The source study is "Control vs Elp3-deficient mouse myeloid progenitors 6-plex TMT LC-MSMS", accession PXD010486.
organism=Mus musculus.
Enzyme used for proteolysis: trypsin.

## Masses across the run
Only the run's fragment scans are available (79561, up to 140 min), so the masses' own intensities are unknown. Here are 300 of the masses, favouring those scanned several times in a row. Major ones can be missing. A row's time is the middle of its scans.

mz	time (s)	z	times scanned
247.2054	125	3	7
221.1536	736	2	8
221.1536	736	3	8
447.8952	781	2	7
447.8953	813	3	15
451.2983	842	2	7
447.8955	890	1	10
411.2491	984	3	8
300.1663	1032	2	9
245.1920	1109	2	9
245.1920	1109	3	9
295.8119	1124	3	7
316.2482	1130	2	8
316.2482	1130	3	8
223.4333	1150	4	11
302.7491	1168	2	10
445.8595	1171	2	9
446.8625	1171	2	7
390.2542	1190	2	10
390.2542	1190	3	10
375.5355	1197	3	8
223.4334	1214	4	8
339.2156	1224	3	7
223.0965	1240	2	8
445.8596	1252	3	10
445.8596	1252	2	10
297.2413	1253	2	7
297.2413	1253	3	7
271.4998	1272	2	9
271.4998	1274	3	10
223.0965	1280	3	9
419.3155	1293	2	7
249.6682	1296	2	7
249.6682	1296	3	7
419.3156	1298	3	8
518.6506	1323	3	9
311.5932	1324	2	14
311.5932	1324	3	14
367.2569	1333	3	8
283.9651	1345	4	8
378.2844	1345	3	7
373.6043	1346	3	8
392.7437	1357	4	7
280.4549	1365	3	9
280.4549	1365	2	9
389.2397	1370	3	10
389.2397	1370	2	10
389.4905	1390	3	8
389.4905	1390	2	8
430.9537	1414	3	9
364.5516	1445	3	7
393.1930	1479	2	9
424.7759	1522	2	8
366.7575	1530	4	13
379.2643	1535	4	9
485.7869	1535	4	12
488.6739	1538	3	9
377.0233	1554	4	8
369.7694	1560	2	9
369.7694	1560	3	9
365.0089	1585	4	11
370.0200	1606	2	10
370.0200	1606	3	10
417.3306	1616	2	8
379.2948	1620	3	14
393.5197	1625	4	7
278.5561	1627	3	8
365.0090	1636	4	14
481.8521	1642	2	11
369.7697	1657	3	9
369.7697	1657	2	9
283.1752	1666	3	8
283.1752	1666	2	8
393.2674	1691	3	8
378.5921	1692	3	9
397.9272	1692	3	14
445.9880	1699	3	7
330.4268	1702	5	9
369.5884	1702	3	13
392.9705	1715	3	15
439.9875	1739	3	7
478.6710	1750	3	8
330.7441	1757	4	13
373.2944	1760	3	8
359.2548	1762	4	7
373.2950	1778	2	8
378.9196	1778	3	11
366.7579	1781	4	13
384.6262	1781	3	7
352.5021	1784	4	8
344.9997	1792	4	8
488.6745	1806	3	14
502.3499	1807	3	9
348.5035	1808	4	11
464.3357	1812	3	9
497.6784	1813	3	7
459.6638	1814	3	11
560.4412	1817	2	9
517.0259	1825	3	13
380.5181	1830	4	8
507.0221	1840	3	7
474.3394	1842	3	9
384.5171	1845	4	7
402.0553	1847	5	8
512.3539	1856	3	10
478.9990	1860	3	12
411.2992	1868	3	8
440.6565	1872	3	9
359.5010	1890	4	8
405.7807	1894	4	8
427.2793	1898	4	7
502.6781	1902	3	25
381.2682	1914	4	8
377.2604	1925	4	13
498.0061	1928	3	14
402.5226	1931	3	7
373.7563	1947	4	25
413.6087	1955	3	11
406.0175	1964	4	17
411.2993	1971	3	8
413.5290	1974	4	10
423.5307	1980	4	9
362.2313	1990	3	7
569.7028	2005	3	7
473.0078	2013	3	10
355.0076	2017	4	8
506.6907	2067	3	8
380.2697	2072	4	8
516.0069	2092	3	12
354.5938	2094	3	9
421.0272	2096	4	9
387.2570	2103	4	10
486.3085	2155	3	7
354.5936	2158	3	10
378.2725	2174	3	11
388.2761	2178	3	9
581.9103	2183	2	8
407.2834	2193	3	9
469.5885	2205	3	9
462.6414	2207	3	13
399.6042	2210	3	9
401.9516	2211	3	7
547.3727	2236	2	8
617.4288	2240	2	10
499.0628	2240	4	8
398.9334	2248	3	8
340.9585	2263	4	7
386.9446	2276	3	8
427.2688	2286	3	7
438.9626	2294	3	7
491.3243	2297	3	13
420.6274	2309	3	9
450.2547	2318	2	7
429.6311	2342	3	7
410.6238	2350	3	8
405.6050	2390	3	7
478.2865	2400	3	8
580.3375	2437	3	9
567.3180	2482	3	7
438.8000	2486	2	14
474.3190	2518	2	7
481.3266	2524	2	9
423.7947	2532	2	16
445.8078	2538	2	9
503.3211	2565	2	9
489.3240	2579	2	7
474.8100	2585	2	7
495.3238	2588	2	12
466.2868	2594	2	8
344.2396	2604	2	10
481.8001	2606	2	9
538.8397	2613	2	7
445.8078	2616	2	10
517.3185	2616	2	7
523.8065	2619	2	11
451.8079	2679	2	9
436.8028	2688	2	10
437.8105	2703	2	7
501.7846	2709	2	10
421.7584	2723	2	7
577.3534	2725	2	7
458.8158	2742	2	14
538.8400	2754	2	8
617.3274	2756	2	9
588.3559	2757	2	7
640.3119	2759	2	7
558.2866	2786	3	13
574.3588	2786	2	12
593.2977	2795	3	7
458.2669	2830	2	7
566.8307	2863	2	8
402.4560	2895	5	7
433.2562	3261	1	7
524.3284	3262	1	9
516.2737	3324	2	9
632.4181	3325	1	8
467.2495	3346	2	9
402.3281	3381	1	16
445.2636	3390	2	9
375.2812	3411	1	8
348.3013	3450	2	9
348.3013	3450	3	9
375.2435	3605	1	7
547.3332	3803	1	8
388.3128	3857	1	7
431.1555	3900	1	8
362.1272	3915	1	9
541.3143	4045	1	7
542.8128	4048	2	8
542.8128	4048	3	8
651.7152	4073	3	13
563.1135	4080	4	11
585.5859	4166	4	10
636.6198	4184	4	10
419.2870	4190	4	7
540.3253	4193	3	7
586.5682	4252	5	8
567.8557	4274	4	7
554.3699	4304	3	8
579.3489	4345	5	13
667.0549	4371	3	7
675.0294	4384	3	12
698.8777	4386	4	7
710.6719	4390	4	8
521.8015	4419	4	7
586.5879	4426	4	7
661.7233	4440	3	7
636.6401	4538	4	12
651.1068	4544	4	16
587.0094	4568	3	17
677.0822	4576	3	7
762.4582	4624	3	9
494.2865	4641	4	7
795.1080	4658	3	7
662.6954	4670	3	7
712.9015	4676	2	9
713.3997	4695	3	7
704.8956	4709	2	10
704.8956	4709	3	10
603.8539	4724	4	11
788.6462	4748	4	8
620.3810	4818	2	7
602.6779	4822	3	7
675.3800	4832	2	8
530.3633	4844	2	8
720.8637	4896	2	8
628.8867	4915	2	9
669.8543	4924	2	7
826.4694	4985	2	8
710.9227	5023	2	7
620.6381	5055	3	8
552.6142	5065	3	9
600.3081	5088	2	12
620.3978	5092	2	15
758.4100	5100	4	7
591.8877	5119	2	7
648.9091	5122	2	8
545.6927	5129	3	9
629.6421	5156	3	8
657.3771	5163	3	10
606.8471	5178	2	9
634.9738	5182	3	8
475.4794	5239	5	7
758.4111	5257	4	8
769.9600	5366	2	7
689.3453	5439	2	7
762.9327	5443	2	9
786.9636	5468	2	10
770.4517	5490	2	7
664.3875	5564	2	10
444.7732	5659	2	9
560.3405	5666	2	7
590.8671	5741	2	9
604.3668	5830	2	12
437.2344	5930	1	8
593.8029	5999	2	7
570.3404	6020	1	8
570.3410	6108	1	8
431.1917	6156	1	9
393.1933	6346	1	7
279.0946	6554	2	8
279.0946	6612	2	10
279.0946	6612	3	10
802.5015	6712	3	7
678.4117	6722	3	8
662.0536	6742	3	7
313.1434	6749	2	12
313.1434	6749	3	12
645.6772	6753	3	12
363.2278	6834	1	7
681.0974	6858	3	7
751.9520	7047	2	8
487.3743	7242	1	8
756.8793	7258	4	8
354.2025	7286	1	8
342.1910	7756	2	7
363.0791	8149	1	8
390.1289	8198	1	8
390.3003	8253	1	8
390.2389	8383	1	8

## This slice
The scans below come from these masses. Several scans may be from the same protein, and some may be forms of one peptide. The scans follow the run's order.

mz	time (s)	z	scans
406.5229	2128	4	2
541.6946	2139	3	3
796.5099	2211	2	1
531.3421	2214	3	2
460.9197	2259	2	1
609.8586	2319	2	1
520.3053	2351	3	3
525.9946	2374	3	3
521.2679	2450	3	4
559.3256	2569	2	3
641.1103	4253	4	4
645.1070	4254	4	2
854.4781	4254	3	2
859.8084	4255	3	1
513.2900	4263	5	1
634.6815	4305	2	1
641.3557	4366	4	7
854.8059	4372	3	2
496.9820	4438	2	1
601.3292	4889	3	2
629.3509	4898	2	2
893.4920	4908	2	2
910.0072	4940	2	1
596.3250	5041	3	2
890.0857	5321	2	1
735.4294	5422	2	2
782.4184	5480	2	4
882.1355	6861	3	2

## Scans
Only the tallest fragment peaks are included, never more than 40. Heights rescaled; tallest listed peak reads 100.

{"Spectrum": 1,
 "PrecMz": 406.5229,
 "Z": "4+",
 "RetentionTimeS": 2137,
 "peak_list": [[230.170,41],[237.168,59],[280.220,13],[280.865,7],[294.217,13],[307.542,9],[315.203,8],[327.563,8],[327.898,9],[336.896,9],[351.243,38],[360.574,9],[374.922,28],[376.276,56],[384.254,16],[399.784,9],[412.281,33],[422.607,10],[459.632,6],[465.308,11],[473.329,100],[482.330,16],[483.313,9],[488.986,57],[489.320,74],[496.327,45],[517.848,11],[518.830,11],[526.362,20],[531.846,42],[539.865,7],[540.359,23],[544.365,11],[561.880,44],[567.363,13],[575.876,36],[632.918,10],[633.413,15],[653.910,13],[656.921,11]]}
Match: [+229.1629]-K[+229.1629]PRPAAAPK[+229.1629]
Estimated probability: 99%
Not ruled out: none found
Source protein: Protein SET (Set, Q9EQU5)
Peaks accounted for: {"376.276": "y1+", "473.329": "y2+", "237.168": "y2++", "544.365": "y3+", "518.830": "y8++", "294.217": "b1++", "280.865": "b3+++", "336.896": "b5+++", "540.359": "b6++", "360.574": "b6+++", "575.876": "b7++", "384.254": "b7+++", "412.281": "b3-NH3++", "496.327": "b5-NH3++", "531.846": "b6-NH3++", "567.363": "b7-NH3++", "230.170": "whole tag"}

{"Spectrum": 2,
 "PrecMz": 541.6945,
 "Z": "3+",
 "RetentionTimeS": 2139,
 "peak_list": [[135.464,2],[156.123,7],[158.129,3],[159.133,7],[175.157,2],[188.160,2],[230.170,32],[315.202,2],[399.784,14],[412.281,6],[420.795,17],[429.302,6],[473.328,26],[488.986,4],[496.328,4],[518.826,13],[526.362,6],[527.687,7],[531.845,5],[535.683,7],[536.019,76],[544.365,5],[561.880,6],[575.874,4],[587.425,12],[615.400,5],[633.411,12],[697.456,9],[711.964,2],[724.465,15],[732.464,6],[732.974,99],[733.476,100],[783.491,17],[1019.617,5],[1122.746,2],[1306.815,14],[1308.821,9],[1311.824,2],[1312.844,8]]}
Same neutral mass as scan 1, in a different charge state and at about the same time. Shared peaks include scan 1's b7++, y2+, y3+ and y8++.
Match: [+229.1629]-K[+229.1629]PRPAAAPK[+229.1629]
Estimated probability: 99%
Not ruled out: none found
Source protein: Protein SET (Set, Q9EQU5)
Peaks accounted for: {"473.328": "y2+", "544.365": "y3+", "615.400": "y4+", "783.491": "y6+", "518.826": "y8++", "587.425": "b1+", "420.795": "b3++", "575.874": "b7++", "1019.617": "y8-NH3+", "412.281": "b3-NH3++", "496.328": "b5-NH3++", "531.845": "b6-NH3++", "535.683": "precursor-H2O+++", "536.019": "precursor-NH3+++", "230.170": "whole tag"}

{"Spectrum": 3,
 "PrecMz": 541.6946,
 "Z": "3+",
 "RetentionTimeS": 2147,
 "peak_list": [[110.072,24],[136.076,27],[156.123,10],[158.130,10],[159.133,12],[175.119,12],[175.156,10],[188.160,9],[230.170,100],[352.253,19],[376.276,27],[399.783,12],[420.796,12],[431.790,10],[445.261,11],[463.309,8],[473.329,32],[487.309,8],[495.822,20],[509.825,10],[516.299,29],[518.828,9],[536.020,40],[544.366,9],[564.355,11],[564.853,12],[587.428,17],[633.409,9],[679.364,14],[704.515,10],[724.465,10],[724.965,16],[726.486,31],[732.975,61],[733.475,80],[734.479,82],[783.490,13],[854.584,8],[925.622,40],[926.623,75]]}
Same precursor as scan 2 and at about the same time. Recurring here: that scan's b1+, b3++, y2+, y3+, y6+ and y8++.
Match: [+229.1629]-K[+229.1629]PRPAAAPK[+229.1629]
Estimated probability: 99%
Not ruled out: none found
Source protein: Protein SET (Set, Q9EQU5)
Peaks accounted for: {"376.276": "y1+", "473.329": "y2+", "544.366": "y3+", "783.490": "y6+", "518.828": "y8++", "587.428": "b1+", "420.796": "b3++", "536.020": "precursor-NH3+++", "230.170": "whole tag"}

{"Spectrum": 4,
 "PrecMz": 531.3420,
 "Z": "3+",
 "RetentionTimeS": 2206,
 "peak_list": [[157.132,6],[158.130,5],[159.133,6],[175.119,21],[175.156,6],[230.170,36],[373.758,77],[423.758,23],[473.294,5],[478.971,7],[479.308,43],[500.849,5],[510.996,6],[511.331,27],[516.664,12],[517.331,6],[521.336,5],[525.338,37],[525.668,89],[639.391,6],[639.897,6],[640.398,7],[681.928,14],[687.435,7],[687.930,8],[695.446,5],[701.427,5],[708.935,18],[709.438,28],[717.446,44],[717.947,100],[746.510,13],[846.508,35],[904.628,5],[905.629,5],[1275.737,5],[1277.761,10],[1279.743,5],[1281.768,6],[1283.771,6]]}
Match: [+229.1629]-SGK[+229.1629]DLTK[+229.1629]R
Estimated probability: 75%
Not ruled out: none of these (25%)
Source protein: Protein SET (Set, Q9EQU5), if the peptide is right
Peaks accounted for: {"175.119": "y1+", "746.510": "y4+", "373.758": "y4++", "846.508": "b4+", "423.758": "b4++", "525.338": "precursor-H2O+++", "525.668": "precursor-NH3+++", "230.170": "whole tag"}

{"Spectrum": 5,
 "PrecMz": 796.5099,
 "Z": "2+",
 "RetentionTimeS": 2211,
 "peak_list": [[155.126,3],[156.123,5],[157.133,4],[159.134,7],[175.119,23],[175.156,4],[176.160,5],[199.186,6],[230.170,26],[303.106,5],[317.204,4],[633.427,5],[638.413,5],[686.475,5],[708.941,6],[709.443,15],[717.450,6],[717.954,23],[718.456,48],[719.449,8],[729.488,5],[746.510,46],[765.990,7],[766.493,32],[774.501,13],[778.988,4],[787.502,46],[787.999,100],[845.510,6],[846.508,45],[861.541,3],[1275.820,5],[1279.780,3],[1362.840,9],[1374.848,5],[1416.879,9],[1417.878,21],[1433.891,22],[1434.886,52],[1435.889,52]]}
Match: [+229.1629]-SGK[+229.1629]DLTK[+229.1629]R
Estimated probability: 99%
Not ruled out: none found
Source protein: Protein SET (Set, Q9EQU5)
Peaks accounted for: {"175.119": "y1+", "633.427": "y3+", "746.510": "y4+", "861.541": "y5+", "1275.820": "y7+", "638.413": "y7++", "317.204": "b1+", "846.508": "b4+", "729.488": "y4-NH3+", "787.502": "precursor-H2O++", "787.999": "precursor-NH3++", "230.170": "whole tag"}

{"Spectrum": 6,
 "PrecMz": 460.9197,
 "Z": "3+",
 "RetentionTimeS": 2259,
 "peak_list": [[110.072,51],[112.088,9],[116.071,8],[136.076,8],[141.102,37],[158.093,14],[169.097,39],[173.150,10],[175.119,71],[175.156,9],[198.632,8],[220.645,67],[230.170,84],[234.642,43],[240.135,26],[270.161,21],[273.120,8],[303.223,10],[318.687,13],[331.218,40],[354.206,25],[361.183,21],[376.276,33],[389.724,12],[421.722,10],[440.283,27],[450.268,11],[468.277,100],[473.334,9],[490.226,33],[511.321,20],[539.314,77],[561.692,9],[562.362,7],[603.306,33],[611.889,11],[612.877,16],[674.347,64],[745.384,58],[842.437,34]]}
Match: [+229.1629]-THAPAALEADR
Estimated probability: 99%
Not ruled out: none found
Source protein: Activator of 90 kDa heat shock protein ATPase homolog 1 (Ahsa1, Q8BK64)
Peaks accounted for: {"175.119": "y1+", "361.183": "y3+", "490.226": "y4+", "603.306": "y5+", "674.347": "y6+", "745.384": "y7+", "842.437": "y8+", "421.722": "y8++", "331.218": "b1+", "468.277": "b2+", "234.642": "b2++", "539.314": "b3+", "270.161": "b3++", "318.687": "b4++", "354.206": "b5++", "389.724": "b6++", "158.093": "y1-NH3+", "273.120": "y2-NH3+", "450.268": "b2-H2O+", "303.223": "a1+", "440.283": "a2+", "511.321": "a3+", "141.102": "internal AP-CO", "169.097": "internal AP", "240.135": "internal APA", "110.072": "immonium H", "112.088": "immonium R-NH3", "230.170": "whole tag"}

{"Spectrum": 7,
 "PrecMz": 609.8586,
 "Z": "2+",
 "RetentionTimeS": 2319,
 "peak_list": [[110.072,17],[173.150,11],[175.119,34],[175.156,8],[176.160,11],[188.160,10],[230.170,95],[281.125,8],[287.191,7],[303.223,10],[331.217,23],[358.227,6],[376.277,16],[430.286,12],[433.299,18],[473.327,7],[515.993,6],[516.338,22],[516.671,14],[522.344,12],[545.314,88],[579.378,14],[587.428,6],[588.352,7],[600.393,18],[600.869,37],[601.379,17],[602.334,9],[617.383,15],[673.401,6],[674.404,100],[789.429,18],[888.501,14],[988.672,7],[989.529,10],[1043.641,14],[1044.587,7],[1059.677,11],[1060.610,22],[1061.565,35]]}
Match: [+229.1629]-TVDGPSGK[+229.1629]
Estimated probability: 99%
Not ruled out: none found
Source protein: Glyceraldehyde-3-phosphate dehydrogenase (Gapdh, P16858)
Peaks accounted for: {"376.277": "y1+", "433.299": "y2+", "617.383": "y4+", "674.404": "y5+", "789.429": "y6+", "888.501": "y7+", "331.217": "b1+", "430.286": "b2+", "545.314": "b3+", "602.334": "b4+", "303.223": "a1+", "230.170": "whole tag"}

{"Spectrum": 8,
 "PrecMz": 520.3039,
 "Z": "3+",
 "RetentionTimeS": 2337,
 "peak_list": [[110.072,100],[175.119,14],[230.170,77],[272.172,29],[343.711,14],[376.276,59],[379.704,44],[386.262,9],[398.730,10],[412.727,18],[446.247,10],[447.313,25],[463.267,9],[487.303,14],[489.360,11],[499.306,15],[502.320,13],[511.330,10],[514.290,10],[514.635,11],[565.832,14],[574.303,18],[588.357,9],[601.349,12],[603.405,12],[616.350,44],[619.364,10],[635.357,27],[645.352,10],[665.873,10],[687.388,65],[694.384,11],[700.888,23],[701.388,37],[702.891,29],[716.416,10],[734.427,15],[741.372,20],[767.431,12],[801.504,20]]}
Match: [+229.1629]-QERDPTNIK[+229.1629]
Estimated probability: 99%
Not ruled out: none found
Source protein: Glyceraldehyde-3-phosphate dehydrogenase (Gapdh, P16858)
Peaks accounted for: {"376.276": "y1+", "489.360": "y2+", "603.405": "y3+", "801.504": "y5+", "379.704": "b4++", "741.372": "b4-NH3+", "230.170": "whole tag"}

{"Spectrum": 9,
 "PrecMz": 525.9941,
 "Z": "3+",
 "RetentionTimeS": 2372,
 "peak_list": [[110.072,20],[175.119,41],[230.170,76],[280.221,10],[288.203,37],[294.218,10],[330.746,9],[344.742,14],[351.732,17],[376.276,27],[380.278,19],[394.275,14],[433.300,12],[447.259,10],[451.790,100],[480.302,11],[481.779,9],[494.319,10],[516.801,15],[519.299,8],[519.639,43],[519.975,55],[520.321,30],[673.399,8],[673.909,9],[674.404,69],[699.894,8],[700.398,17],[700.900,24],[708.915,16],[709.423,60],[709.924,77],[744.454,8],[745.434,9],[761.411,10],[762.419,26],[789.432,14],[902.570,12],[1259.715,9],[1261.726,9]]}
Relative to scan 7, this peptide measures about 357.26 Da heavier. Recurring here: scan 7's y1+, y2+, y5+ and y6+. Moved by the same mass: scan 7's b3+ to 902.570 (b4+ here).
Match: [+229.1629]-K[+229.1629]TVDGPSGK[+229.1629]
Estimated probability: 99%
Not ruled out: none found
Source protein: Glyceraldehyde-3-phosphate dehydrogenase (Gapdh, P16858)
Peaks accounted for: {"376.276": "y1+", "433.300": "y2+", "674.404": "y5+", "789.432": "y6+", "294.218": "b1++", "344.742": "b2++", "394.275": "b3++", "902.570": "b4+", "451.790": "b4++", "480.302": "b5++", "230.170": "whole tag"}

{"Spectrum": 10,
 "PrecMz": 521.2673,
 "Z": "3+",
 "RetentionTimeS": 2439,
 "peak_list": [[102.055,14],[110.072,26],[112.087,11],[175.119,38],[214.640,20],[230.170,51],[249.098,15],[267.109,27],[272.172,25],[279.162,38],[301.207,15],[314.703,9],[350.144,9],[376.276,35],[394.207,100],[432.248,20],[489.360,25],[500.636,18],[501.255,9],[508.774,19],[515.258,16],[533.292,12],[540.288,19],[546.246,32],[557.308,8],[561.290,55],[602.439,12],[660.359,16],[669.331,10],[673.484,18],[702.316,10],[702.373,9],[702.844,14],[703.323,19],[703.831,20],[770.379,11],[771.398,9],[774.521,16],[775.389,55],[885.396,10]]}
Match: [+229.1629]-AMEVDTEERPR
Estimated probability: 99%
Not ruled out: none found
Source protein: Nucleolar protein 16 (Nop16, Q9CPT5)
Peaks accounted for: {"175.119": "y1+", "272.172": "y2+", "214.640": "y3++", "279.162": "y4++", "394.207": "y6++", "501.255": "y8++", "301.207": "b1+", "432.248": "b2+", "561.290": "b3+", "660.359": "b4+", "775.389": "b5+", "540.288": "y4-NH3+", "669.331": "y5-NH3+", "770.379": "y6-NH3+", "533.292": "a3+", "515.258": "precursor-H2O+++", "102.055": "immonium E", "112.087": "immonium R-NH3", "230.170": "whole tag"}

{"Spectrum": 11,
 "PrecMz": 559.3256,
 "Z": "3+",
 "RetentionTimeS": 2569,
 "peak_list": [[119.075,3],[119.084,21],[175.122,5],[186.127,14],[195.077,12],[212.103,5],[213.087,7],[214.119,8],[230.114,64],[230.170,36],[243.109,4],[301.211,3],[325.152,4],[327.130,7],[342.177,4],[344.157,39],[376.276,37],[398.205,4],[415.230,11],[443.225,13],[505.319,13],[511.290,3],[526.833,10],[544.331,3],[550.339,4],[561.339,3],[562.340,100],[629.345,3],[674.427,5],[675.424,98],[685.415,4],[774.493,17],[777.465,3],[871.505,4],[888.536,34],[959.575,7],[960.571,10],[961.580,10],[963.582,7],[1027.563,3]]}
Match: not identified

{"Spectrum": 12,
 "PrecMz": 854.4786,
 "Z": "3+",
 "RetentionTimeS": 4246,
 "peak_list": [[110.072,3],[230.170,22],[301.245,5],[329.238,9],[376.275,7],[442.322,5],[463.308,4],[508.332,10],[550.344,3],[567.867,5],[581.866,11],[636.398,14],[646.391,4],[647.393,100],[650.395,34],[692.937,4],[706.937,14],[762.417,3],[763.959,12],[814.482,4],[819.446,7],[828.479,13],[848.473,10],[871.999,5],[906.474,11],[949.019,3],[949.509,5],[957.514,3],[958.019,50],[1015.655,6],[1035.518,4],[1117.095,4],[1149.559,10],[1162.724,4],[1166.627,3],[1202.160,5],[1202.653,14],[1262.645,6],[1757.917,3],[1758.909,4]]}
Match: [+229.1629]-VLSK[+229.1629]EFHLNESGDPSSK[+229.1629]
Estimated probability: 99%
Not ruled out: none found
Source protein: Protein SET (Set, Q9EQU5)
Peaks accounted for: {"376.275": "y1+", "463.308": "y2+", "550.344": "y3+", "647.393": "y4+", "762.417": "y5+", "819.446": "y6+", "906.474": "y7+", "1035.518": "y8+", "1149.559": "y9+", "1262.645": "y10+", "1117.095": "y16++", "329.238": "b1+", "442.322": "b2+", "1015.655": "b5+", "508.332": "b5++", "1162.724": "b6+", "581.866": "b6++", "650.395": "b7++", "706.937": "b8++", "763.959": "b9++", "828.479": "b10++", "871.999": "b11++", "958.019": "b13++", "949.019": "b13-H2O++", "949.509": "b13-NH3++", "301.245": "a1+", "848.473": "precursor-H2O+++", "110.072": "immonium H", "230.170": "whole tag"}

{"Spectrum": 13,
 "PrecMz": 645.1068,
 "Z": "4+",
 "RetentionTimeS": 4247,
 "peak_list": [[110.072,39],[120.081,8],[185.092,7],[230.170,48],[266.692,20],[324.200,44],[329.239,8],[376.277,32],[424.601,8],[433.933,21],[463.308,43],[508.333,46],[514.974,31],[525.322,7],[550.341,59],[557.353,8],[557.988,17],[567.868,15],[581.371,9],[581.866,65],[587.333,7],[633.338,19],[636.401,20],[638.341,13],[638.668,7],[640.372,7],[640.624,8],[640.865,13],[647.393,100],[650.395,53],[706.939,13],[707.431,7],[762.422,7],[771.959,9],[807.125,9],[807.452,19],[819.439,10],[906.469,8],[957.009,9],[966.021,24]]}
Match: unidentified

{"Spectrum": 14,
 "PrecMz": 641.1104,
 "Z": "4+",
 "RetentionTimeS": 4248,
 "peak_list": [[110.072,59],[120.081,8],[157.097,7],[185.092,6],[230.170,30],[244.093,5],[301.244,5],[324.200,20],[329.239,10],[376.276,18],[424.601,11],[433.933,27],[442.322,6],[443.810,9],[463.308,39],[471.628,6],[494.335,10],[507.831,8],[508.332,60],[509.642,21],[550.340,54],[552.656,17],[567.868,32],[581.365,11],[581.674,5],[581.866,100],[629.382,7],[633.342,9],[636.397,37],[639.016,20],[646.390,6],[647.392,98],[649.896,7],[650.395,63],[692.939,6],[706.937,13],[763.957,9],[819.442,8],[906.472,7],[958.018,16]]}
The same neutral mass as scan 12, at another charge and at about the same time. Shared peaks include scan 12's b9++, b13++, y1+, y2+, y3+, y4+, y6+ and y7+.
Match: [+229.1629]-VLSK[+229.1629]EFHLNESGDPSSK[+229.1629]
Estimated probability: 99%
Not ruled out: none found
Source protein: Protein SET (Set, Q9EQU5)
Peaks accounted for: {"376.276": "y1+", "463.308": "y2+", "550.340": "y3+", "647.392": "y4+", "324.200": "y4++", "819.442": "y6+", "906.472": "y7+", "329.239": "b1+", "442.322": "b2+", "443.810": "b4++", "508.332": "b5++", "581.866": "b6++", "650.395": "b7++", "433.933": "b7+++", "706.937": "b8++", "471.628": "b8+++", "763.957": "b9++", "509.642": "b9+++", "552.656": "b10+++", "958.018": "b13++", "639.016": "b13+++", "629.382": "y4-H2O+", "301.244": "a1+", "157.097": "internal PS-CO", "185.092": "internal PS", "244.093": "internal NE", "110.072": "immonium H", "120.081": "immonium F", "230.170": "whole tag"}

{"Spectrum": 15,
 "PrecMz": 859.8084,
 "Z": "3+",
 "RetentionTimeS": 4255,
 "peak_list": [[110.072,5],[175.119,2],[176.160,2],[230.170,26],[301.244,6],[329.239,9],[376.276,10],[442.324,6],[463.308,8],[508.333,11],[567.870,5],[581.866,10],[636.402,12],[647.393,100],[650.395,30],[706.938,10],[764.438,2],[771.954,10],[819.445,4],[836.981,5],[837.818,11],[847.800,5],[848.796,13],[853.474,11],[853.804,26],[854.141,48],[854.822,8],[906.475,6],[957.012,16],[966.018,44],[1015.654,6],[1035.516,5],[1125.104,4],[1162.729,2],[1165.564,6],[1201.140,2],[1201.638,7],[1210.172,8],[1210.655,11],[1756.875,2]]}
Match: no confident match

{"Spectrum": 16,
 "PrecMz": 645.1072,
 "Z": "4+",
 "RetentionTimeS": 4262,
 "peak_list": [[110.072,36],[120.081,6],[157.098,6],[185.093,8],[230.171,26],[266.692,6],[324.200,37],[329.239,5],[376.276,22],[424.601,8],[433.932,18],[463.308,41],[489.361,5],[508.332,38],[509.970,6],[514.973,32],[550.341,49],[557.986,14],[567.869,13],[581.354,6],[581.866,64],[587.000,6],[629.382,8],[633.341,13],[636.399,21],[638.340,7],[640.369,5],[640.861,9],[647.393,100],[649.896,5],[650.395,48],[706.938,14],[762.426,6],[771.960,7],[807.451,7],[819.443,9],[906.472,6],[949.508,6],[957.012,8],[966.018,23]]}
Match: unknown

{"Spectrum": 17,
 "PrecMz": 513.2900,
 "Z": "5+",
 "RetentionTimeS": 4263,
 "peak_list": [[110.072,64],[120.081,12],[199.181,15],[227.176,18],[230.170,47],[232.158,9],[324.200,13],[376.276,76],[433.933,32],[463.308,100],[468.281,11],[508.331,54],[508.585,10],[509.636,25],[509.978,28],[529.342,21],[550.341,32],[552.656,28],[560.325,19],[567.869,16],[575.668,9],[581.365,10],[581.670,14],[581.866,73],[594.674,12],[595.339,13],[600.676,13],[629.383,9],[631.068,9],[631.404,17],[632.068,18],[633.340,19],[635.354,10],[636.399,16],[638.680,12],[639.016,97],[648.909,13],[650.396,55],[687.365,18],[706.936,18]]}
Match: [+229.1629]-VLSK[+229.1629]EFHLNESGDPSSK[+229.1629] with an M+1 precursor
Estimated probability: 98%
Not ruled out: none found
Source protein: Protein SET (Set, Q9EQU5)
Peaks accounted for: {"376.276": "y1+", "463.308": "y2+", "232.158": "y2++", "550.341": "y3+", "324.200": "y4++", "508.331": "b5++", "581.866": "b6++", "650.396": "b7++", "433.933": "b7+++", "706.936": "b8++", "552.656": "b10+++", "581.670": "b11+++", "600.676": "b12+++", "639.016": "b13+++", "629.383": "y4-H2O+", "110.072": "immonium H", "120.081": "immonium F", "230.170": "whole tag"}

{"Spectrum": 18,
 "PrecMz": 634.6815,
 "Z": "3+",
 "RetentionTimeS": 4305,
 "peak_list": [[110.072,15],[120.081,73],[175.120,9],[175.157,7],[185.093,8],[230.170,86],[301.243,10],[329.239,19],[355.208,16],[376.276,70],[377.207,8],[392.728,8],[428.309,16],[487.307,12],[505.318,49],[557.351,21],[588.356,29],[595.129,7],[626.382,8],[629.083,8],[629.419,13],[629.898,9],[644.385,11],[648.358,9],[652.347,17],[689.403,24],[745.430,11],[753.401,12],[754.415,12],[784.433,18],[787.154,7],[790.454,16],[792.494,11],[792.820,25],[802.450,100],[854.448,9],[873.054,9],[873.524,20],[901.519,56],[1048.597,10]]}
Match: [+229.1629]-VVESTGVFTTM[+15.9949]EK[+229.1629]
Estimated probability: 99%
Not ruled out: none found
Source protein: Glyceraldehyde-3-phosphate dehydrogenase (Gapdh, P16858)
Peaks accounted for: {"376.276": "y1+", "505.318": "y2+", "652.347": "y3+", "753.401": "y4+", "377.207": "y4++", "854.448": "y5+", "329.239": "b1+", "428.309": "b2+", "557.351": "b3+", "644.385": "b4+", "745.430": "b5+", "802.450": "b6+", "901.519": "b7+", "1048.597": "b8+", "487.307": "y2-H2O+", "588.356": "y3-CH4SO+", "689.403": "y4-CH4SO+", "790.454": "y5-CH4SO+", "784.433": "b6-H2O+", "301.243": "a1+", "873.524": "a7+", "120.081": "immonium F", "230.170": "whole tag"}

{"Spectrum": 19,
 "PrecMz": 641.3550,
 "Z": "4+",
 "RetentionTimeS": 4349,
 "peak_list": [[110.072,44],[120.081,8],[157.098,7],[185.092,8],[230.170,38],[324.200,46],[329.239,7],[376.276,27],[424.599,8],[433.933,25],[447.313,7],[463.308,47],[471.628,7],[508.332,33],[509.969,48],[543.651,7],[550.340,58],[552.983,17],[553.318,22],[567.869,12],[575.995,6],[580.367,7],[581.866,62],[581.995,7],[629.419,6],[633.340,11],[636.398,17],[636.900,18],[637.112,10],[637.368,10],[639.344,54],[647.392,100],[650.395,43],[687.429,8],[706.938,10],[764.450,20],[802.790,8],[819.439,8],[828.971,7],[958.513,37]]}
Against scan 12, this peptide measures about 0.98 Da heavier. Recurring here: scan 12's b6++, b7++, b8++, y1+, y2+, y3+, y4+ and y6+. Moved by the same mass, divided by the ion's charge: scan 12's b9++ to 764.450, b10++ to 828.971, b13++ to 958.513.
Match: [+229.1629]-VLSK[+229.1629]EFHLN[+0.9840]ESGDPSSK[+229.1629]
Estimated probability: 98%
Not ruled out: none found
Source protein: Protein SET (Set, Q9EQU5)
Peaks accounted for: {"376.276": "y1+", "463.308": "y2+", "550.340": "y3+", "647.392": "y4+", "324.200": "y4++", "819.439": "y6+", "329.239": "b1+", "508.332": "b5++", "581.866": "b6++", "650.395": "b7++", "433.933": "b7+++", "706.938": "b8++", "471.628": "b8+++", "764.450": "b9++", "509.969": "b9+++", "828.971": "b10++", "552.983": "b10+++", "581.995": "b11+++", "958.513": "b13++", "639.344": "b13+++", "157.098": "internal PS-CO", "185.092": "internal PS", "687.429": "internal LSK[+229.1629]E", "110.072": "immonium H", "120.081": "immonium F", "230.170": "whole tag", "553.318": "b10+++ iso1"}

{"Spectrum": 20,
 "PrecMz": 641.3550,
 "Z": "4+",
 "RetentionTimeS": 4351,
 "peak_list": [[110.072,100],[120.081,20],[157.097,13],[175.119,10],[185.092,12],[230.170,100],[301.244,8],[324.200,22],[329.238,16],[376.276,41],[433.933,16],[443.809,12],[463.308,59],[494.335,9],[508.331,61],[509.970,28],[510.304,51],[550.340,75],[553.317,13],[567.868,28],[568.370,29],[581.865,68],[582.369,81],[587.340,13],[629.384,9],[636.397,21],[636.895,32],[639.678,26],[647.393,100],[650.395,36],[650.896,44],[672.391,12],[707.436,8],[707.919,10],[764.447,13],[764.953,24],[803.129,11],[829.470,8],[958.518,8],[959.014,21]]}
Same precursor as scan 19 and at about the same time. Shared peaks include scan 19's b9++, b9+++, b13++, y1+, y2+, y3+, y4+ and y4++.
Match: [+229.1629]-VLSK[+229.1629]EFHLN[+0.9840]ESGDPSSK[+229.1629]
Estimated probability: 95%
Not ruled out: none found
Source protein: Protein SET (Set, Q9EQU5)
Peaks accounted for: {"376.276": "y1+", "463.308": "y2+", "550.340": "y3+", "647.393": "y4+", "324.200": "y4++", "329.238": "b1+", "443.809": "b4++", "508.331": "b5++", "581.865": "b6++", "650.395": "b7++", "433.933": "b7+++", "764.447": "b9++", "509.970": "b9+++", "958.518": "b13++", "629.384": "y4-H2O+", "301.244": "a1+", "157.097": "internal PS-CO", "185.092": "internal PS", "110.072": "immonium H", "120.081": "immonium F", "230.170": "whole tag", "510.304": "b9+++ iso1", "582.369": "b6++ iso1", "650.896": "b7++ iso1", "764.953": "b9++ iso1"}

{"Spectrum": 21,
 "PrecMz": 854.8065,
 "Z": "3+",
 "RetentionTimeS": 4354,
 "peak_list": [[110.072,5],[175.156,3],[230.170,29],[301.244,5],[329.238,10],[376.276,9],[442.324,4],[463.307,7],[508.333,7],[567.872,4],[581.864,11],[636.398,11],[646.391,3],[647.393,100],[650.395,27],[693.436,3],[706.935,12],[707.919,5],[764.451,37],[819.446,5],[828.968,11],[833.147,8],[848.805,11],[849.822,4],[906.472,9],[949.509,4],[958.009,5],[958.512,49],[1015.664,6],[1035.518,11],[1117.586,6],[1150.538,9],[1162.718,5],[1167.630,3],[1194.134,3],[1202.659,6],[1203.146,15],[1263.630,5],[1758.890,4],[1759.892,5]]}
Same neutral mass as scan 19, in a different charge state and at about the same time. Shared peaks include scan 19's b8++, b9++, b10++, b13++, y1+, y2+, y4+ and y6+.
Match: [+229.1629]-VLSK[+229.1629]EFHLN[+0.9840]ESGDPSSK[+229.1629]
Estimated probability: 99%
Not ruled out: none found
Source protein: Protein SET (Set, Q9EQU5)
Peaks accounted for: {"376.276": "y1+", "463.307": "y2+", "647.393": "y4+", "819.446": "y6+", "906.472": "y7+", "1035.518": "y8+", "1150.538": "y9+", "1263.630": "y10+", "1117.586": "y16++", "329.238": "b1+", "442.324": "b2+", "1015.664": "b5+", "508.333": "b5++", "1162.718": "b6+", "581.864": "b6++", "650.395": "b7++", "706.935": "b8++", "764.451": "b9++", "828.968": "b10++", "958.512": "b13++", "949.509": "b13-H2O++", "301.244": "a1+", "848.805": "precursor-H2O+++", "110.072": "immonium H", "230.170": "whole tag"}

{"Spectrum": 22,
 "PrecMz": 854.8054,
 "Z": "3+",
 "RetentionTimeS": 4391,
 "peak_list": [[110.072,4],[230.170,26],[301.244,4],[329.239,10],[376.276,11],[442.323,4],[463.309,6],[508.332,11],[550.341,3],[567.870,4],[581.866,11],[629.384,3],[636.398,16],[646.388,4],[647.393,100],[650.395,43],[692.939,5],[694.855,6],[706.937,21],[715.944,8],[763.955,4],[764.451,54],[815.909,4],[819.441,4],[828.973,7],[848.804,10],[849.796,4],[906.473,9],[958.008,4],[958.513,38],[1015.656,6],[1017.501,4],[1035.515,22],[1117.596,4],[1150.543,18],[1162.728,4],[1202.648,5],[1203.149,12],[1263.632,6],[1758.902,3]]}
Same precursor as scan 21. The peaks in common include that scan's y2+, y4+, y6+, y7+, y8+, y9+, y10+ and y16++.
Match: [+229.1629]-VLSK[+229.1629]EFHLN[+0.9840]ESGDPSSK[+229.1629]
Estimated probability: 99%
Not ruled out: none found
Source protein: Protein SET (Set, Q9EQU5)
Peaks accounted for: {"376.276": "y1+", "463.309": "y2+", "550.341": "y3+", "647.393": "y4+", "819.441": "y6+", "906.473": "y7+", "1035.515": "y8+", "1150.543": "y9+", "1263.632": "y10+", "1117.596": "y16++", "329.239": "b1+", "442.323": "b2+", "1015.656": "b5+", "508.332": "b5++", "1162.728": "b6+", "581.866": "b6++", "650.395": "b7++", "706.937": "b8++", "764.451": "b9++", "828.973": "b10++", "958.513": "b13++", "629.384": "y4-H2O+", "1017.501": "y8-H2O+", "301.244": "a1+", "848.804": "precursor-H2O+++", "110.072": "immonium H", "230.170": "whole tag"}

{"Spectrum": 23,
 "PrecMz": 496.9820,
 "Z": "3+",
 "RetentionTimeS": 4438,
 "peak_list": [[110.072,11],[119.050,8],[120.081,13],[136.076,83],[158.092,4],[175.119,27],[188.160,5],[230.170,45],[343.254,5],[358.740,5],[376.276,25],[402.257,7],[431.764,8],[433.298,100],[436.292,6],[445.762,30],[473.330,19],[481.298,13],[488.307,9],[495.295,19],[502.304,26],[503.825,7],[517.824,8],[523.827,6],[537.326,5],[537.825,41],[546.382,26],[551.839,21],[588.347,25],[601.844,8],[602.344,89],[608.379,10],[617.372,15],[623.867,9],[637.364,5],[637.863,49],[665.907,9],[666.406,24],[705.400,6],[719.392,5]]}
Match: [+229.1629]-K[+229.1629]ESWILVR
Estimated probability: 90%
Not ruled out: none found
Source protein: RUS family member 1 (Rusf1, Q91W34)
Peaks accounted for: {"175.119": "y1+", "358.740": "b2++", "402.257": "b3++", "495.295": "b4++", "551.839": "b5++", "608.379": "b6++", "158.092": "y1-NH3+", "230.170": "whole tag"}

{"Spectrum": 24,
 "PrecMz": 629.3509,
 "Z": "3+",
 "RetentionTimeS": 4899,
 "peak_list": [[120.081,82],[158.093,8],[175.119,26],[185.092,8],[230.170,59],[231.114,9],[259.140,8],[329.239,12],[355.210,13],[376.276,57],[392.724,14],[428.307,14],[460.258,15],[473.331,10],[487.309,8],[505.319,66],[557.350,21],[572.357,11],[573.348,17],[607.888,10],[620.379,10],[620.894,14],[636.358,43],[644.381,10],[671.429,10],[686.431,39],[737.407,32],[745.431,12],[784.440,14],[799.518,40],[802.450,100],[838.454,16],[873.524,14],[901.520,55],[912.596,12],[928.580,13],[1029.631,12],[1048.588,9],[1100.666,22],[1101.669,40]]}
Against scan 18, this peptide measures about 15.99 Da lighter. The peaks in common include that scan's b3+, b4+, b5+, b6+, b7+, b8+, y1+ and y2+. Moved by the same mass: scan 18's y3+ to 636.358, y4+ to 737.407, y5+ to 838.454.
Match: [+229.1629]-VVESTGVFTTMEK[+229.1629]
Estimated probability: 99%
Not ruled out: none found
Source protein: Glyceraldehyde-3-phosphate dehydrogenase (Gapdh, P16858)
Peaks accounted for: {"376.276": "y1+", "505.319": "y2+", "636.358": "y3+", "737.407": "y4+", "838.454": "y5+", "329.239": "b1+", "428.307": "b2+", "557.350": "b3+", "644.381": "b4+", "745.431": "b5+", "802.450": "b6+", "901.520": "b7+", "1048.588": "b8+", "487.309": "y2-H2O+", "784.440": "b6-H2O+", "873.524": "a7+", "120.081": "immonium F", "230.170": "whole tag"}

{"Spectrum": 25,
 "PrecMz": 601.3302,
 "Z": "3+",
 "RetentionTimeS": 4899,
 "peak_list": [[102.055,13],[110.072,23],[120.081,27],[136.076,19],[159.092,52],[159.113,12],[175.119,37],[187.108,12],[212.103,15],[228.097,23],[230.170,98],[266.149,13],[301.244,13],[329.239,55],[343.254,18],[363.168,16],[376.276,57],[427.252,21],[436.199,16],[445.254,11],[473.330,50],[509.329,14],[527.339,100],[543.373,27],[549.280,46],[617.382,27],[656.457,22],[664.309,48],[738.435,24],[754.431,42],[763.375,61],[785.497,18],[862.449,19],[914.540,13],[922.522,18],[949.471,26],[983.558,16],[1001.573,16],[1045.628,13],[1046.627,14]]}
Match: [+229.1629]-VPTP[+15.9949]NVSVVDLTC[+57.0215]R
Estimated probability: 70%
Not ruled out: none of these (30%)
Source protein: Glyceraldehyde-3-phosphate dehydrogenase (Gapdh, P16858) (or a close relative), if the peptide is right
Peaks accounted for: {"175.119": "y1+", "436.199": "y3+", "549.280": "y4+", "664.309": "y5+", "763.375": "y6+", "862.449": "y7+", "949.471": "y8+", "329.239": "b1+", "527.339": "b3+", "754.431": "b5+", "509.329": "b3-H2O+", "922.522": "b7-H2O+", "301.244": "a1+", "159.113": "internal VS-CO", "187.108": "internal VS", "228.097": "internal P[+15.9949]N", "427.252": "internal VVDL", "230.170": "whole tag"}

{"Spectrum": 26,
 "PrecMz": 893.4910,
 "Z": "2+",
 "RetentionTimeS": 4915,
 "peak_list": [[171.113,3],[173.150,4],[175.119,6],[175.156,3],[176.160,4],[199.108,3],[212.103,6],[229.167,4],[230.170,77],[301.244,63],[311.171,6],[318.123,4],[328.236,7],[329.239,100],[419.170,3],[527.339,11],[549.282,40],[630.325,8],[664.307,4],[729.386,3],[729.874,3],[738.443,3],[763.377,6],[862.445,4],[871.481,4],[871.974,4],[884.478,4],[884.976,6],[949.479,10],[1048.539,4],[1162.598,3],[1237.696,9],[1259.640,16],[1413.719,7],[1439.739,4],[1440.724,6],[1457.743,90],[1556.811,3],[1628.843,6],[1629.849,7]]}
Match: [+229.1629]-VPTPNVSVVDLTC[+57.0215]R
Estimated probability: 99%
Not ruled out: none found
Source protein: Glyceraldehyde-3-phosphate dehydrogenase (Gapdh, P16858) (or a close relative)
Peaks accounted for: {"175.119": "y1+", "549.282": "y4+", "664.307": "y5+", "763.377": "y6+", "862.445": "y7+", "949.479": "y8+", "1048.539": "y9+", "1162.598": "y10+", "1259.640": "y11+", "630.325": "y11++", "1457.743": "y13+", "329.239": "b1+", "527.339": "b3+", "1237.696": "b10+", "318.123": "y2-NH3+", "419.170": "y3-NH3+", "1439.739": "y13-H2O+", "1440.724": "y13-NH3+", "301.244": "a1+", "884.478": "precursor-H2O++", "884.976": "precursor-NH3++", "171.113": "internal PT-CO", "199.108": "internal PT", "212.103": "internal PN", "311.171": "internal PNV", "230.170": "whole tag"}

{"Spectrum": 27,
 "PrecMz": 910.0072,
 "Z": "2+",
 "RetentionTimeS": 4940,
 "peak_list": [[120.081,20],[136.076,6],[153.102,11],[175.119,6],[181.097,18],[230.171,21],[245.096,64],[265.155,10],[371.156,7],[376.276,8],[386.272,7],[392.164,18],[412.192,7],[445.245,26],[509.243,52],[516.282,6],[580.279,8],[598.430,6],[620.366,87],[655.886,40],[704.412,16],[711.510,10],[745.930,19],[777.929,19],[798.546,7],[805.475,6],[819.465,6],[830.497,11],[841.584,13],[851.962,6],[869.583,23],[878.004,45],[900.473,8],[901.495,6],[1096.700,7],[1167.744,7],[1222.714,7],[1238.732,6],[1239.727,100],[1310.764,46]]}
Match: [+229.1629]-RVIISAPSADAPM[+15.9949]FV
Estimated probability: 98%
Not ruled out: none found
Source protein: Glyceraldehyde-3-phosphate dehydrogenase (Gapdh, P16858)
Peaks accounted for: {"265.155": "y2+", "412.192": "y3+", "509.243": "y4+", "580.279": "y5+", "386.272": "b1+", "598.430": "b3+", "711.510": "b4+", "798.546": "b5+", "869.583": "b6+", "1239.727": "b10+", "620.366": "b10++", "1310.764": "b11+", "655.886": "b11++", "704.412": "b12++", "777.929": "b13++", "445.245": "y4-CH4SO+", "516.282": "y5-CH4SO+", "841.584": "a6+", "878.004": "precursor-CH4SO++", "901.495": "precursor-NH3++", "245.096": "internal PM[+15.9949]", "371.156": "internal PSAD", "392.164": "internal PM[+15.9949]F", "120.081": "immonium F", "230.171": "whole tag"}

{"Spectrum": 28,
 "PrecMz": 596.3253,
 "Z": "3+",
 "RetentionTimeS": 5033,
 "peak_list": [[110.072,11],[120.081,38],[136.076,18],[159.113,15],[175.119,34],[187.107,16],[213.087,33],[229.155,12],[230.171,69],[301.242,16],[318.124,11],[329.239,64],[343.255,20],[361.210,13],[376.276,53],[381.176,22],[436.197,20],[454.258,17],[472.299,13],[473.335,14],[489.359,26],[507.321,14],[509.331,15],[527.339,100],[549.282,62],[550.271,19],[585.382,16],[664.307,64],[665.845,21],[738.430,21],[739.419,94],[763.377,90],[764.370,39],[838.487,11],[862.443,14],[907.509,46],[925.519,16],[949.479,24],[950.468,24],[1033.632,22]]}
Against scan 26, the neutral mass is about 0.99 Da heavier. The peaks in common include that scan's b1+, b3+, y1+, y4+, y5+, y6+, y7+ and y8+.
Match: [+229.1629]-VPTPN[+0.9840]VSVVDLTC[+57.0215]R
Estimated probability: 95%
Not ruled out: none found
Source protein: Glyceraldehyde-3-phosphate dehydrogenase (Gapdh, P16858) (or a close relative)
Peaks accounted for: {"175.119": "y1+", "436.197": "y3+", "549.282": "y4+", "664.307": "y5+", "763.377": "y6+", "862.443": "y7+", "949.479": "y8+", "329.239": "b1+", "527.339": "b3+", "739.419": "b5+", "838.487": "b6+", "925.519": "b7+", "318.124": "y2-NH3+", "509.331": "b3-H2O+", "907.509": "b7-H2O+", "301.242": "a1+", "159.113": "internal VS-CO", "187.107": "internal VS", "213.087": "internal PN[+0.9840]", "230.171": "whole tag"}

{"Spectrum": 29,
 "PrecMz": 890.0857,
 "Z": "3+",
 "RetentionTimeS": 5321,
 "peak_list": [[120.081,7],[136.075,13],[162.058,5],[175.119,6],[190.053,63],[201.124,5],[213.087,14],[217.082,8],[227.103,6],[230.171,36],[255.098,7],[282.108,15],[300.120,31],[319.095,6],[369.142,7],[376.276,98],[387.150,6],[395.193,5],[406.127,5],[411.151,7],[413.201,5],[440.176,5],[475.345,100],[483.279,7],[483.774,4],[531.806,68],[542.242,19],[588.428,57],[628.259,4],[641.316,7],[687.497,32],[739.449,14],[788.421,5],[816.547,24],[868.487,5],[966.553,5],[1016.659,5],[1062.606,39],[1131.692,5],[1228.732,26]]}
Match: [+42.0106]-M[+15.9949]EPSDSASTAM[+15.9949]EEPDSLEVLVK[+229.1629]
Estimated probability: 90%
Not ruled out: none found
Source protein: Large proline-rich protein BAG6 (Bag6, Q9Z1R2)
Peaks accounted for: {"376.276": "y1+", "475.345": "y2+", "588.428": "y3+", "687.497": "y4+", "816.547": "y5+", "1016.659": "y7+", "1131.692": "y8+", "1228.732": "y9+", "190.053": "b1+", "319.095": "b2+", "255.098": "b2-CH4SO+", "162.058": "a1+", "201.124": "internal SL", "213.087": "internal PD", "227.103": "internal EP", "282.108": "internal PSD-H2O", "300.120": "internal PSD", "387.150": "internal PSDS", "406.127": "internal M[+15.9949]EE", "413.201": "internal PDSL", "641.316": "internal PDSLEV", "230.171": "whole tag"}

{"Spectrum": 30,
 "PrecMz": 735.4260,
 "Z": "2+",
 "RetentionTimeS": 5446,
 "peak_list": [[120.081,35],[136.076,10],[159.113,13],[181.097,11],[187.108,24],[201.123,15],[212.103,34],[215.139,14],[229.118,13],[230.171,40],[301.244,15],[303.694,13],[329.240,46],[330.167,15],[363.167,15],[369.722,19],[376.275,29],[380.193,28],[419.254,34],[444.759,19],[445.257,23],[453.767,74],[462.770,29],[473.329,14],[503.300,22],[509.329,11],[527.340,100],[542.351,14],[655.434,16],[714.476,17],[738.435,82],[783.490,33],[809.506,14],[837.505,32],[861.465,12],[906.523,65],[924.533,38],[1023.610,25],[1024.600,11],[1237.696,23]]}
Against scan 26, the neutral mass is about 316.13 Da lighter. The peaks in common include scan 26's b1+, b3+ and b10+.
Match: [+229.1629]-VPTPNVSVVDLT
Estimated probability: 99%
Not ruled out: none found
Source protein: Glyceraldehyde-3-phosphate dehydrogenase (Gapdh, P16858) (or a close relative)
Peaks accounted for: {"329.240": "b1+", "527.340": "b3+", "738.435": "b5+", "837.505": "b6+", "924.533": "b7+", "1023.610": "b8+", "1237.696": "b10+", "215.139": "y2-H2O+", "330.167": "y3-H2O+", "509.329": "b3-H2O+", "906.523": "b7-H2O+", "301.244": "a1+", "809.506": "a6+", "159.113": "internal VS-CO", "187.108": "internal VS", "201.123": "internal DL-CO", "212.103": "internal PN", "229.118": "internal DL", "230.171": "whole tag"}

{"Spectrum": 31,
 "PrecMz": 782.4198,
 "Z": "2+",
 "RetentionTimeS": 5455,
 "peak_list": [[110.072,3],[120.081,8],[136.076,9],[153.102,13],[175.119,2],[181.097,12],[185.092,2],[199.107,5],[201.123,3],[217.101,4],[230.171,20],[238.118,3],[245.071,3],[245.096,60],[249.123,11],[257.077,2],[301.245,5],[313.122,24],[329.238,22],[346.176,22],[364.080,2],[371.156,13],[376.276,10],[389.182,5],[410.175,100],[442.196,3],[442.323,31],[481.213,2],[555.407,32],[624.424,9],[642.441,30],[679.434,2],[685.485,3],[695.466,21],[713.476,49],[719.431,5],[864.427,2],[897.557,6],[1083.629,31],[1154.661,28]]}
Match: [+229.1629]-VIISAPSADAPM[+15.9949]F
Estimated probability: 95%
Not ruled out: none found
Source protein: Glyceraldehyde-3-phosphate dehydrogenase (Gapdh, P16858)
Peaks accounted for: {"313.122": "y2+", "410.175": "y3+", "481.213": "y4+", "329.238": "b1+", "442.323": "b2+", "555.407": "b3+", "642.441": "b4+", "713.476": "b5+", "897.557": "b7+", "1083.629": "b9+", "1154.661": "b10+", "249.123": "y2-CH4SO+", "346.176": "y3-CH4SO+", "624.424": "b4-H2O+", "695.466": "b5-H2O+", "301.245": "a1+", "685.485": "a5+", "185.092": "internal PS", "201.123": "internal IS", "217.101": "internal PM[+15.9949]-CO", "245.096": "internal PM[+15.9949]", "371.156": "internal PSAD", "442.196": "internal PSADA", "120.081": "immonium F", "230.171": "whole tag"}

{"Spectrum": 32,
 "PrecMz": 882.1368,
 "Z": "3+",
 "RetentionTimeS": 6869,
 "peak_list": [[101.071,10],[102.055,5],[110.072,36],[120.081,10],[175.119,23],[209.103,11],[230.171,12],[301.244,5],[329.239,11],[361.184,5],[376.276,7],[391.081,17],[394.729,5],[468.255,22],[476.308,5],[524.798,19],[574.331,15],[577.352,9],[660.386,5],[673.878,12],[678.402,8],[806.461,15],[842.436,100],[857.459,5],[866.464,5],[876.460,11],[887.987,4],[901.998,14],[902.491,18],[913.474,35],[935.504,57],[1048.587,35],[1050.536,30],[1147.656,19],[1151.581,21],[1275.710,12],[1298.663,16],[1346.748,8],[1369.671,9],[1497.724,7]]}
Relative to scan 6, this peptide measures about 1263.65 Da heavier. Recurring here: scan 6's y1+, y3+ and y8+. Moved by the same mass, divided by the ion's charge: scan 6's b2++ to 866.464 (b13++ here).
Match: [+229.1629]-VFTTQELVQAFTHAPAALEADR
Estimated probability: 99%
Not ruled out: none found
Source protein: Activator of 90 kDa heat shock protein ATPase homolog 1 (Ahsa1, Q8BK64)
Peaks accounted for: {"175.119": "y1+", "361.184": "y3+", "842.436": "y8+", "913.474": "y9+", "1050.536": "y10+", "1151.581": "y11+", "329.239": "b1+", "476.308": "b2+", "577.352": "b3+", "678.402": "b4+", "806.461": "b5+", "935.504": "b6+", "1048.587": "b7+", "1147.656": "b8+", "1275.710": "b9+", "1346.748": "b10+", "866.464": "b13++", "660.386": "b4-H2O+", "857.459": "b13-H2O++", "301.244": "a1+", "876.460": "precursor-NH3+++", "209.103": "internal HA", "101.071": "immonium Q", "102.055": "immonium E", "110.072": "immonium H", "120.081": "immonium F", "230.171": "whole tag"}

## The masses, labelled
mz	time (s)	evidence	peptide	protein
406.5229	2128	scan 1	[+229.1629]-K[+229.1629]PRPAAAPK[+229.1629]	Set
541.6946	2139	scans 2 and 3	[+229.1629]-K[+229.1629]PRPAAAPK[+229.1629]	Set
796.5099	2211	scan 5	[+229.1629]-SGK[+229.1629]DLTK[+229.1629]R	Set
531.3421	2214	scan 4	[+229.1629]-SGK[+229.1629]DLTK[+229.1629]R (uncertain)	Set, if the peptide is right
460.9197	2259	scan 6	[+229.1629]-THAPAALEADR	Ahsa1
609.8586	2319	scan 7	[+229.1629]-TVDGPSGK[+229.1629]	Gapdh
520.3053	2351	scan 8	[+229.1629]-QERDPTNIK[+229.1629]	Gapdh
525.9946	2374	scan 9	[+229.1629]-K[+229.1629]TVDGPSGK[+229.1629]	Gapdh
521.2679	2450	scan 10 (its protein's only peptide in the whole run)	[+229.1629]-AMEVDTEERPR	Nop16 (rests on one peptide)
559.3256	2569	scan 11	no label	-
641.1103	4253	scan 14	[+229.1629]-VLSK[+229.1629]EFHLNESGDPSSK[+229.1629]	Set
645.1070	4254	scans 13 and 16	no label	-
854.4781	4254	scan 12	[+229.1629]-VLSK[+229.1629]EFHLNESGDPSSK[+229.1629]	Set
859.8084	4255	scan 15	no label	-
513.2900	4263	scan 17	[+229.1629]-VLSK[+229.1629]EFHLNESGDPSSK[+229.1629] with an M+1 precursor	Set
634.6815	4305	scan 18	[+229.1629]-VVESTGVFTTM[+15.9949]EK[+229.1629]	Gapdh
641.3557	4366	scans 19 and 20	[+229.1629]-VLSK[+229.1629]EFHLN[+0.9840]ESGDPSSK[+229.1629]	Set
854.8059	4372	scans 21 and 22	[+229.1629]-VLSK[+229.1629]EFHLN[+0.9840]ESGDPSSK[+229.1629]	Set
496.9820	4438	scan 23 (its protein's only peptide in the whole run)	[+229.1629]-K[+229.1629]ESWILVR	Rusf1 (rests on one peptide)
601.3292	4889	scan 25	[+229.1629]-VPTP[+15.9949]NVSVVDLTC[+57.0215]R (uncertain)	Gapdh (or a close relative), if the peptide is right
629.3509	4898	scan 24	[+229.1629]-VVESTGVFTTMEK[+229.1629]	Gapdh
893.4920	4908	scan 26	[+229.1629]-VPTPNVSVVDLTC[+57.0215]R	Gapdh (or a close relative)
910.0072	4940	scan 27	[+229.1629]-RVIISAPSADAPM[+15.9949]FV	Gapdh
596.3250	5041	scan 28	[+229.1629]-VPTPN[+0.9840]VSVVDLTC[+57.0215]R	Gapdh (or a close relative)
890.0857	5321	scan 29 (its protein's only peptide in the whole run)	[+42.0106]-M[+15.9949]EPSDSASTAM[+15.9949]EEPDSLEVLVK[+229.1629]	Bag6 (rests on one peptide)
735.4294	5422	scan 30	[+229.1629]-VPTPNVSVVDLT	Gapdh (or a close relative)
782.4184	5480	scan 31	[+229.1629]-VIISAPSADAPM[+15.9949]F	Gapdh
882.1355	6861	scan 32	[+229.1629]-VFTTQELVQAFTHAPAALEADR	Ahsa1

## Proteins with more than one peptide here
- Scans 1, 2, 3, 5, 12, 14, 17, 19, 20, 21 and 22: 3 peptides of Protein SET (Set, Q9EQU5). These scans cover residues 15-23, 150-166 and 174-181 of its 289 residues. Scan 4 may belong here too.
- Scans 6 and 32: 2 peptides of Activator of 90 kDa heat shock protein ATPase homolog 1 (Ahsa1, Q8BK64). These scans cover residues 225-246 of its 338 residues.
- Scans 7, 8, 9, 18, 24, 26, 27, 28, 30 and 31: 8 peptides of Glyceraldehyde-3-phosphate dehydrogenase (Gapdh, P16858). These scans cover residues 76-84, 93-105, 116-130, 184-192 and 233-246 of its 333 residues. 2 of the peptides could also come from a close relative. Scan 25 may belong here too.